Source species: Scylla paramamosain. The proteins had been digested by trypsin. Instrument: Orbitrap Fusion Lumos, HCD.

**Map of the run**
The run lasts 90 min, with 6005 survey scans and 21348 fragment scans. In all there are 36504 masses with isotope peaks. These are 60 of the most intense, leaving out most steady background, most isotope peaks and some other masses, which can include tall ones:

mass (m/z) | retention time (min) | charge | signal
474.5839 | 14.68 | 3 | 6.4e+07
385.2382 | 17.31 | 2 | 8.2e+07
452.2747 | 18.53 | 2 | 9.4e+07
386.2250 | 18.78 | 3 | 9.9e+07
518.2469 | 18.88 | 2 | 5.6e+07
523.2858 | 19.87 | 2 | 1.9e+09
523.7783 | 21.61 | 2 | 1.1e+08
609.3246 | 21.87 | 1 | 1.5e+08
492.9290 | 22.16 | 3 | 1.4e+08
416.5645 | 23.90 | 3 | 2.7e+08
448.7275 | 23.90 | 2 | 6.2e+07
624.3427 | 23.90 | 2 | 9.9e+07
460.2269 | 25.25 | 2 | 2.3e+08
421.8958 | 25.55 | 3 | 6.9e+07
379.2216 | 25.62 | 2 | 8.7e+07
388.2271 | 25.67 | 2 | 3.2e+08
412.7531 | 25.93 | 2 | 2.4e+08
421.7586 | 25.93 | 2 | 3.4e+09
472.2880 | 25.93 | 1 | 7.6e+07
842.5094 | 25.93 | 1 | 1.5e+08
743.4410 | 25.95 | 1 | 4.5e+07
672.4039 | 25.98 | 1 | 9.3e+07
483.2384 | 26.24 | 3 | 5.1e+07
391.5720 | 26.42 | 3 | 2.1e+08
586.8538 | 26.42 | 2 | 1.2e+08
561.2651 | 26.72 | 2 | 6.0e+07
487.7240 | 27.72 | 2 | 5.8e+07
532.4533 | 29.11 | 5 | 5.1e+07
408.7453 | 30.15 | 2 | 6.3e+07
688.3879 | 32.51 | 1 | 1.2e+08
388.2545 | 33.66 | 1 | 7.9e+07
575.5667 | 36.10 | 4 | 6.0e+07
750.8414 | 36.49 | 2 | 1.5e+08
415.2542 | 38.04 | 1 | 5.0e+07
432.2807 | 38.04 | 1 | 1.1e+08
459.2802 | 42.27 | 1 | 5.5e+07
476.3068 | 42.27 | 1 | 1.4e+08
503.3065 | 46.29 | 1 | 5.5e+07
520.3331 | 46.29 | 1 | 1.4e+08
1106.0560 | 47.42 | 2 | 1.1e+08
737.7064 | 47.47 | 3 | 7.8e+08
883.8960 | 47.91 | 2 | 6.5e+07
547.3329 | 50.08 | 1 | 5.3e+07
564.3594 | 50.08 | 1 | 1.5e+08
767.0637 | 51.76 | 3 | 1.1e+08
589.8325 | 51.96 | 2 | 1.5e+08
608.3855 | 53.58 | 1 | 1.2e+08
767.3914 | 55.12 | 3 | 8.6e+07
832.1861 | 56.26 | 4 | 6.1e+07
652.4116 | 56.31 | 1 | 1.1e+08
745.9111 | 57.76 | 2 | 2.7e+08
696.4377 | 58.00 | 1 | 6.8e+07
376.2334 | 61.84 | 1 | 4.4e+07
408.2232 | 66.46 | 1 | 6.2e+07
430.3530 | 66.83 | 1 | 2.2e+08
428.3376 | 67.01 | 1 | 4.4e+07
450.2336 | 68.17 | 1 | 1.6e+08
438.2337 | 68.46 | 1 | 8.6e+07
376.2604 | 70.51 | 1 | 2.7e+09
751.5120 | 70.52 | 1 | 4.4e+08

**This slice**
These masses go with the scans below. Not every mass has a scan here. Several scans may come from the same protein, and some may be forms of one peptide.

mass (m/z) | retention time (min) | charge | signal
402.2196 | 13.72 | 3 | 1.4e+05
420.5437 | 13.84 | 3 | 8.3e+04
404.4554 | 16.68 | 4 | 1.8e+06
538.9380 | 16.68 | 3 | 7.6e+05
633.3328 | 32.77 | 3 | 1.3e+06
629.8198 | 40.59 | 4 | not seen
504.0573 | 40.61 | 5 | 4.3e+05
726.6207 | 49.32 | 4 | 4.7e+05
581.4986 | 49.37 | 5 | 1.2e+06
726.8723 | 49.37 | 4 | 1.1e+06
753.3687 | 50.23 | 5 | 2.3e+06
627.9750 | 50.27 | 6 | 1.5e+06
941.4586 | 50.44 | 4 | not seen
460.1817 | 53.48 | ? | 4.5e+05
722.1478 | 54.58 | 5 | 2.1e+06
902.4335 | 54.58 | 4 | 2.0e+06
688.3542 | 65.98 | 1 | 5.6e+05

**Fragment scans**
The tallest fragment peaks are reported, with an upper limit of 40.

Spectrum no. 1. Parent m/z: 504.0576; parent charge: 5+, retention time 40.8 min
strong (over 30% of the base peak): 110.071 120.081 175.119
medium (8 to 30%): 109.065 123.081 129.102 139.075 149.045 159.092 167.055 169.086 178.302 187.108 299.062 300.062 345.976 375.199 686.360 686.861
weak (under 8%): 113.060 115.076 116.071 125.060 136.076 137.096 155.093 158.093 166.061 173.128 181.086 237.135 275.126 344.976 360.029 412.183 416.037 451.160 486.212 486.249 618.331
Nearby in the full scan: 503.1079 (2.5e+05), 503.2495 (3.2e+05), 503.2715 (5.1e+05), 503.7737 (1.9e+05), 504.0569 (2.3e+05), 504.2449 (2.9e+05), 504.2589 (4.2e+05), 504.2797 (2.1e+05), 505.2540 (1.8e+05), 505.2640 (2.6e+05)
First choice: KGENFFWVHHQLTVRFDAER (prob. 60%)
Annotated peaks: imm F 120.081, imm H 110.071, y1 175.119, imm W 159.092, y3 375.199, y11^2 iso1 686.861, y11^2 686.360, b4-17 412.183, HH internal 275.126, y1-17 158.093, VH internal 237.135

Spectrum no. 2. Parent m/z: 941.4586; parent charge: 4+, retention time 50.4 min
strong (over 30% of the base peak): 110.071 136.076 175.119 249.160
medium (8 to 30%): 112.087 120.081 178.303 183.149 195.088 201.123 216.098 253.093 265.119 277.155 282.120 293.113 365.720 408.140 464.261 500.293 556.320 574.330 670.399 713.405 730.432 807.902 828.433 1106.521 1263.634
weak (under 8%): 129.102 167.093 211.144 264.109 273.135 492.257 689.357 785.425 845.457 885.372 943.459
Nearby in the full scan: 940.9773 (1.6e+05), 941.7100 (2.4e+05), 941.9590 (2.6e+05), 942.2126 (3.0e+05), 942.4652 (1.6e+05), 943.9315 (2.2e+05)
First choice: IYEDIHDSRLQSLSQTFDPLSGHYDDGGVSVRR (prob. 60%)
Annotated peaks: imm Y 136.076, imm H 110.071, y1 175.119, a2 249.160, YED internal 408.140, y7-17 713.405, y7 730.432, y15^2 807.902, b2 277.155, PL-28 internal 183.149, y7^2 365.720, SGH internal 282.120, imm F 120.081, HD internal 253.093, GH internal 195.088, YE-28 internal 265.119, YE internal 293.113, y4-17 500.293, y8-17 828.433, y10-17 1106.521, SL internal 201.123, QS internal 216.098, imm R-17 112.087, PL internal 211.144, GH-28 internal 167.093, PLSGH internal 492.257, y8 845.457, SGH-18 internal 264.109, y9-17 943.459

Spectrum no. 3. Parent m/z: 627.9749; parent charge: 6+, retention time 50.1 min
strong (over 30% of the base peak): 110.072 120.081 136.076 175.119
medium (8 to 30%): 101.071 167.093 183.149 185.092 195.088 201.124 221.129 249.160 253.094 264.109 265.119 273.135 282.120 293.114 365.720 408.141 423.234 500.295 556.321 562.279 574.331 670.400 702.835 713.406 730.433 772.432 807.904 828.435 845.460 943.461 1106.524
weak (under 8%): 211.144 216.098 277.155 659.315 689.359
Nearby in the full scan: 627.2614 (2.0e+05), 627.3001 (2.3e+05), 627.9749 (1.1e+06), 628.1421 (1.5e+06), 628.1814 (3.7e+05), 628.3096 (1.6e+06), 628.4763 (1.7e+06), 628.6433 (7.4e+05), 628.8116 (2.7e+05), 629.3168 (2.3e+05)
First choice: IYEDIHDSRLQSLSQTFDPLSGHYDDGGVSVRR (prob. 90%)
Annotated peaks: imm Y 136.076, imm H 110.072, imm F 120.081, y1 175.119, YED internal 408.141, PL-28 internal 183.149, y7^2 365.720, SGH internal 282.120, a2 249.160, y13^2 702.835, YE-28 internal 265.119, y7 730.433, y7-17 713.406, GH internal 195.088, y4-17 500.295, YE internal 293.114, y10^2 562.279, y10-17 1106.524, y8^2 423.234, SGH-18 internal 264.109, y9-17 943.461, GH-28 internal 167.093, SL internal 201.124, y15^2 807.904, y8-17 828.435, HD internal 253.094, imm Q 101.071, y8 845.460, b2 277.155, QS internal 216.098, y12^2 659.315, PL internal 211.144

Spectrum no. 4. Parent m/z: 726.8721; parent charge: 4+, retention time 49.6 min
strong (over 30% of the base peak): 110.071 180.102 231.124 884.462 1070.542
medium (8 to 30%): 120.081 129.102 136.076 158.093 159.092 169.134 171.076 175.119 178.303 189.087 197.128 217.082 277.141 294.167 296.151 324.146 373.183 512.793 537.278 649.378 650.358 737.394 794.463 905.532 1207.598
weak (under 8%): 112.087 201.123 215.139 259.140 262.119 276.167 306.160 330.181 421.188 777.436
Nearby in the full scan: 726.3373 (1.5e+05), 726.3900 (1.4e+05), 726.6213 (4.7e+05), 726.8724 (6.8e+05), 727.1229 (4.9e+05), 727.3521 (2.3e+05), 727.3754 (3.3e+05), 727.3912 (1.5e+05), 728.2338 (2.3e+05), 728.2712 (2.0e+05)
First choice: LM(+15.99)SELSDHRLLEQKHWFSLFNTR as its M+1 isotope (prob. 85%)
Annotated peaks: imm H 110.071, y7 884.462, y8 1070.542, y6 737.394, y1 175.119, imm F 120.081, imm W 159.092, HW internal 324.146, HW-28 internal 296.151, b2-64 197.128, SE internal 217.082, y9 1207.598, y4 537.278, y1-17 158.093, y3-17 373.183, SE-28 internal 189.087, y5 650.358, HR internal 294.167, y2-17 259.140, LS internal 201.123, y2 276.167, FN internal 262.119, WFS internal 421.188, imm R-17 112.087

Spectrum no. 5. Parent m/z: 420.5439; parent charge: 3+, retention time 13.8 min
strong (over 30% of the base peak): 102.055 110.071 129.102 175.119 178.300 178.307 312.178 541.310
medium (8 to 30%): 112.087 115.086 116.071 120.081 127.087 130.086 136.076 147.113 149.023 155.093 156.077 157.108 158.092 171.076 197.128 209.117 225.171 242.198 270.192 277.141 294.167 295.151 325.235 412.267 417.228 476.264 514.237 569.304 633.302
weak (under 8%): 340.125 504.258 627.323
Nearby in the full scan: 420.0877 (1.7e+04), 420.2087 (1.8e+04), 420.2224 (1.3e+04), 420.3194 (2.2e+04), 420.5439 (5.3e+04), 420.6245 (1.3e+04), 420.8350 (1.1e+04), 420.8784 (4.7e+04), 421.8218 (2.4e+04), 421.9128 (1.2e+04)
First choice: RLM(+15.99)SELSDHR (prob. 99%)
Annotated peaks: y2 312.178, y1 175.119, imm H 110.071, imm E 102.055, b2 270.192, y1-17 158.092, b5-64 569.304, a4 476.264, imm R-17 112.087, b2-17^2 127.087, y1-18 157.108, y4 514.237, b3 417.228, b3^2 209.117, y2-17 295.151, b5 633.302, y2-18 294.167, a2 242.198, SDH internal 340.125, b4 504.258, y5 627.323

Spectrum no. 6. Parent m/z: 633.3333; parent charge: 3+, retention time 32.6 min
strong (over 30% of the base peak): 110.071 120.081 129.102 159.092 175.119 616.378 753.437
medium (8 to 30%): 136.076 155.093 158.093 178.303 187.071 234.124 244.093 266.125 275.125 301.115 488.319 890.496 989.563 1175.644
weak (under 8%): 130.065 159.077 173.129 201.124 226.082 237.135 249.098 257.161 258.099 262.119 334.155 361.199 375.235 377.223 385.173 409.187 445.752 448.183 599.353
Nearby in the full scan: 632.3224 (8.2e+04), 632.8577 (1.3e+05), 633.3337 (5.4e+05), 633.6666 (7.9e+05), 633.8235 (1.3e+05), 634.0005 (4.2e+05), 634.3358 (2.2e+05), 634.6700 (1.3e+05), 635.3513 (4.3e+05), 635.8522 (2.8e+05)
First choice: KGENFFWVHHQLTVR (prob. 99%)
Annotated peaks: imm H 110.071, y1 175.119, y6 753.437, imm F 120.081, y5 616.378, imm W 159.092, y7 890.496, y4 488.319, HH internal 275.125, HQ internal 266.125, NF-28 internal 234.124, GEN internal 301.115, GE internal 187.071, y8 989.563, y1-17 158.093, EN internal 244.093, y9 1175.644, TV-28 internal 173.129, y3 375.235, GE-28 internal 159.077, NF internal 262.119, NFF internal 409.187, y6^2 377.223, TV internal 201.124, GENF internal 448.183, FW internal 334.155, y7^2 445.752, VH internal 237.135, y2-17 257.161, y5-17 599.353, EN-18 internal 226.082

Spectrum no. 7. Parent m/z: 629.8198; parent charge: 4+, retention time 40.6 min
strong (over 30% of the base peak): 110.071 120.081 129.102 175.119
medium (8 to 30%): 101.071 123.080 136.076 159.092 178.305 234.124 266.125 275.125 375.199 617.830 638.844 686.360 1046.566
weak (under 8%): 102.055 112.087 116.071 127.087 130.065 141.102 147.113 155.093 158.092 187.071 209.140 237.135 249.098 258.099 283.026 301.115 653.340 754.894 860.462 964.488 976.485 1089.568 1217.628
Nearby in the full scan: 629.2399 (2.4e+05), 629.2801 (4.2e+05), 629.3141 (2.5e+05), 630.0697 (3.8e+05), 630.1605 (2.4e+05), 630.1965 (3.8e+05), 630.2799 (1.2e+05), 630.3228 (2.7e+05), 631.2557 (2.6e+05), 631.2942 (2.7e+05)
Relative to scan 6, the neutral mass is about 618.27 Da heavier. Recurring here: that scan's y1. Moved by the same mass, divided by the ion's charge: scan 6's y6^2 to 686.360 (y11^2 here), y7^2 to 754.894 (y12^2 here).
First choice: KGENFFWVHHQLTVRFDAER (prob. 90%)
Annotated peaks: imm H 110.071, y1 175.119, imm F 120.081, y3 375.199, imm W 159.092, y11^2 686.360, HH internal 275.125, imm Q 101.071, y10^2 617.830, HQ internal 266.125, GE internal 187.071, y1-17 158.092, y10-17 1217.628, y9-17 1089.568, imm R-17 112.087, VH-28 internal 209.140, GEN internal 301.115, imm E 102.055, y8-17 976.485, VH internal 237.135, y12^2 754.894

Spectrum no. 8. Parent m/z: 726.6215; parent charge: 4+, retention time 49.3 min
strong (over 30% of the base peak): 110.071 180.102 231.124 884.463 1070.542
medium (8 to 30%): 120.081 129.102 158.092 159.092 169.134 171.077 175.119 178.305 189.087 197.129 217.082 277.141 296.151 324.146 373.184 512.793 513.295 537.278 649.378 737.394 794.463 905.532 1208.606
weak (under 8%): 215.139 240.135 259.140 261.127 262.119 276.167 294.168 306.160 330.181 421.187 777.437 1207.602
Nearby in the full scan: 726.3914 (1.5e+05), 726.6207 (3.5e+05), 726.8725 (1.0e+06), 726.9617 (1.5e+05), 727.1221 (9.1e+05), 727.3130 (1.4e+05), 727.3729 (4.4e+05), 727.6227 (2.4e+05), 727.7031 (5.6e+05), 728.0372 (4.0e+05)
First choice: LM(+15.99)SELSDHRLLEQKHWFSLFNTR (prob. 90%)
Annotated peaks: imm H 110.071, y7 884.463, y8 1070.542, y6 737.394, imm W 159.092, y1 175.119, imm F 120.081, b2-64 197.129, y4 537.278, y3-17 373.184, y9 iso1 1208.606, y1-17 158.092, y9 1207.602, WFS internal 421.187, y2-17 259.140, b2 261.127, y2 276.167

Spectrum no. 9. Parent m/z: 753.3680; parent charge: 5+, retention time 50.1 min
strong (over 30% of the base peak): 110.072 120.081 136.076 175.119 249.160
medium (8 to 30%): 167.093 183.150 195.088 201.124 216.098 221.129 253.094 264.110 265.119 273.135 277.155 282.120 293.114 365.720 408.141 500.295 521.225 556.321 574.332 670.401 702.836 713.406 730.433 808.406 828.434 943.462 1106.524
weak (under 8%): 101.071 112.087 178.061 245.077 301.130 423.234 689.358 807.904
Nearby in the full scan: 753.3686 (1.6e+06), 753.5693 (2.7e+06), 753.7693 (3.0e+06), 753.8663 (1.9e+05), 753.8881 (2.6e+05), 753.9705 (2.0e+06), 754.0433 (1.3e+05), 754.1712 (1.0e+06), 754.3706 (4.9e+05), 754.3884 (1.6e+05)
Same neutral mass as scan 3, in a different charge state and at about the same time. Recurring here: that scan's b2, y1, y7, y7^2, y8^2, y13^2 and y15^2.
First choice: IYEDIHDSRLQSLSQTFDPLSGHYDDGGVSVRR (prob. 60%)
Annotated peaks: imm H 110.072, imm Y 136.076, imm F 120.081, y1 175.119, a2 249.160, YED internal 408.141, SGH internal 282.120, y7-17 713.406, GH internal 195.088, y7^2 365.720, b2 277.155, y7 730.433, SGH-18 internal 264.110, HD internal 253.094, YE internal 293.114, y4-17 500.295, y10-17 1106.524, GH-28 internal 167.093, YE-28 internal 265.119, SL internal 201.124, y8-17 828.434, y9-17 943.462, y13^2 702.836, HY-28 internal 273.135, b4 521.225, y15^2 iso1 808.406, QS internal 216.098, y8^2 423.234, imm Q 101.071, HY internal 301.130, imm R-17 112.087, y15^2 807.904, ED internal 245.077

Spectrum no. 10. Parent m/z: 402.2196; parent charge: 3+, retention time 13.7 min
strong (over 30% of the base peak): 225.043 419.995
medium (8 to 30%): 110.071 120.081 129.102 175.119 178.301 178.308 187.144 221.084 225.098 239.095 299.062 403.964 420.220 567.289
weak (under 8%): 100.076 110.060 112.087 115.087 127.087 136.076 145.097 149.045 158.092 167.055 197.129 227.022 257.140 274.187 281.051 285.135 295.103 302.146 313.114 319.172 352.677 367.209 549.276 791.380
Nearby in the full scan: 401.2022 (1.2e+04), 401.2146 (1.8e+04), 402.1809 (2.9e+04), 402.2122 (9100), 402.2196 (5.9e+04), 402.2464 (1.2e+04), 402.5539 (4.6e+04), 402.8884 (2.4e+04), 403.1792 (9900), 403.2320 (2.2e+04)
First choice: ATIKSHFTGSR (prob. 99%)
Annotated peaks: y1 175.119, imm H 110.071, imm F 120.081, y5 567.289, y4 420.220, y1-17 158.092, y7 791.380, y3 319.172, a2 145.097, imm R-17 112.087, y5-18 549.276, y6^2 352.677, y3-17 302.146

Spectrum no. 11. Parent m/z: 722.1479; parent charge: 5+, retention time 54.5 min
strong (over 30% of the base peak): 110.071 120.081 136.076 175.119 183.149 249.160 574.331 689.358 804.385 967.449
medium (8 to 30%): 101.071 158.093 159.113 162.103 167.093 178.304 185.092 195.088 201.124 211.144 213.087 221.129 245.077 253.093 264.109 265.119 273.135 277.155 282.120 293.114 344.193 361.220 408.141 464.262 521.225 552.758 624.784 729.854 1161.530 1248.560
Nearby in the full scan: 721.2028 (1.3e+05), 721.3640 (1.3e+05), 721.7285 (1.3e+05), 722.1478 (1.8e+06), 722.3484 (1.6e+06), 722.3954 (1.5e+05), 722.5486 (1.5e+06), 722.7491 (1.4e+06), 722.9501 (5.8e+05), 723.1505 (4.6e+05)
Relative to scan 3, the neutral mass is about 156.10 Da lighter. The peaks in common include scan 3's b2 and y1. Moved by the same mass, divided by the ion's charge: scan 3's y7 to 574.331 (y6 here), y8 to 689.358 (y7 here), y13^2 to 624.784 (y12^2 here), y15^2 to 729.854 (y14^2 here).
First choice: IYEDIHDSRLQSLSQTFDPLSGHYDDGGVSVR (prob. 90%)
Annotated peaks: imm H 110.071, imm Y 136.076, imm F 120.081, y6 574.331, y9 967.449, a2 249.160, y7 689.358, y8 804.385, y1 175.119, PL-28 internal 183.149, YED internal 408.141, SGH internal 282.120, GH internal 195.088, b2 277.155, y12 1248.560, YE internal 293.114, y3 361.220, YE-28 internal 265.119, b4 521.225, DP-28 internal 185.092, GH-28 internal 167.093, SL internal 201.124, HD internal 253.093, SGH-18 internal 264.109, y10^2 552.758, PL internal 211.144, imm Q 101.071, y3-17 344.193, y11 1161.530, y12^2 624.784, DP internal 213.087, y14^2 729.854, ED internal 245.077, y1-17 158.093

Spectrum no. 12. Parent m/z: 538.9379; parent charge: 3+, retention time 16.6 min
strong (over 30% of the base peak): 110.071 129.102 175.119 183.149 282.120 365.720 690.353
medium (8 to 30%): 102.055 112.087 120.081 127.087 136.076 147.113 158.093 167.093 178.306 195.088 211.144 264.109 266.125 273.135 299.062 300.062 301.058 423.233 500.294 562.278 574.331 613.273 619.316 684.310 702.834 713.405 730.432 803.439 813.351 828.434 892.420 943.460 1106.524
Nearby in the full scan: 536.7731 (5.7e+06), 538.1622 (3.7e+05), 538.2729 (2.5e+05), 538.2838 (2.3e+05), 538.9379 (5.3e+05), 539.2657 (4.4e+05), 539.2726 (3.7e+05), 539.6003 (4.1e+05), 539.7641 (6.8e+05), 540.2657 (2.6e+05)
Against scan 3, the neutral mass is about 2148.01 Da lighter. Recurring here: that scan's y1, y7, y7^2, y8^2, y10^2 and y13^2.
First choice: PLSGHYDDGGVSVRR (prob. 90%)
Annotated peaks: imm H 110.071, y1 175.119, a2 183.149, y7^2 365.720, SGH internal 282.120, imm Y 136.076, y10^2 562.278, GH internal 195.088, y8^2 423.233, y4-17 500.294, SGH-18 internal 264.109, y7-17 713.405, y7 730.432, y13^2 702.834, y9-17 943.460, imm R-17 112.087, y10-17 1106.524, b2 211.144, y1-17 158.093, y8-17 828.434, GH-28 internal 167.093

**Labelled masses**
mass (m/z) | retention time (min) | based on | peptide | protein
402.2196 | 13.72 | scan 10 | ATIKSHFTGSR | Tyrosinase copper-binding domain-containing protein (A0AAW0T520)
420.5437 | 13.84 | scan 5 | RLM(+15.99)SELSDHR | Tyrosinase copper-binding domain-containing protein (A0AAW0T520)
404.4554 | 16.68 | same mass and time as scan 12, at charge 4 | PLSGHYDDGGVSVRR | Tyrosinase copper-binding domain-containing protein (A0AAW0T520)
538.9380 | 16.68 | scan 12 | PLSGHYDDGGVSVRR | Tyrosinase copper-binding domain-containing protein (A0AAW0T520)
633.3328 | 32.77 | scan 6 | KGENFFWVHHQLTVR | Tyrosinase copper-binding domain-containing protein (A0AAW0T520)
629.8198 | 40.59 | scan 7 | KGENFFWVHHQLTVRFDAER | Tyrosinase copper-binding domain-containing protein (A0AAW0T520)
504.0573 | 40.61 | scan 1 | KGENFFWVHHQLTVRFDAER (uncertain) | Tyrosinase copper-binding domain-containing protein (A0AAW0T520), if the peptide is right
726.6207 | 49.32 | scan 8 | LM(+15.99)SELSDHRLLEQKHWFSLFNTR | Tyrosinase copper-binding domain-containing protein (A0AAW0T520)
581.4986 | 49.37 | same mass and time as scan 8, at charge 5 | LM(+15.99)SELSDHRLLEQKHWFSLFNTR | Tyrosinase copper-binding domain-containing protein (A0AAW0T520)
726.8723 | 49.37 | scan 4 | LM(+15.99)SELSDHRLLEQKHWFSLFNTR as its M+1 isotope | Tyrosinase copper-binding domain-containing protein (A0AAW0T520)
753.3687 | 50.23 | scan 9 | IYEDIHDSRLQSLSQTFDPLSGHYDDGGVSVRR (uncertain) | Tyrosinase copper-binding domain-containing protein (A0AAW0T520), if the peptide is right
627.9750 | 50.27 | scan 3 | IYEDIHDSRLQSLSQTFDPLSGHYDDGGVSVRR | Tyrosinase copper-binding domain-containing protein (A0AAW0T520)
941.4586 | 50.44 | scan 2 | IYEDIHDSRLQSLSQTFDPLSGHYDDGGVSVRR (uncertain) | Tyrosinase copper-binding domain-containing protein (A0AAW0T520), if the peptide is right
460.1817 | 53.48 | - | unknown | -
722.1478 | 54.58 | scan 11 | IYEDIHDSRLQSLSQTFDPLSGHYDDGGVSVR | Tyrosinase copper-binding domain-containing protein (A0AAW0T520)
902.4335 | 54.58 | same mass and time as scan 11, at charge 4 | IYEDIHDSRLQSLSQTFDPLSGHYDDGGVSVR | Tyrosinase copper-binding domain-containing protein (A0AAW0T520)
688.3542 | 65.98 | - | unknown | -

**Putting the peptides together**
- Scans 3, 4, 5, 6, 7, 8, 10, 11 and 12: 8 peptides of Tyrosinase copper-binding domain-containing protein (O3P69_015327, A0AAW0T520). These scans cover residues 39-94, 180-190 and 233-252 of its 668 residues. Scans 1, 2 and 9 may belong here too.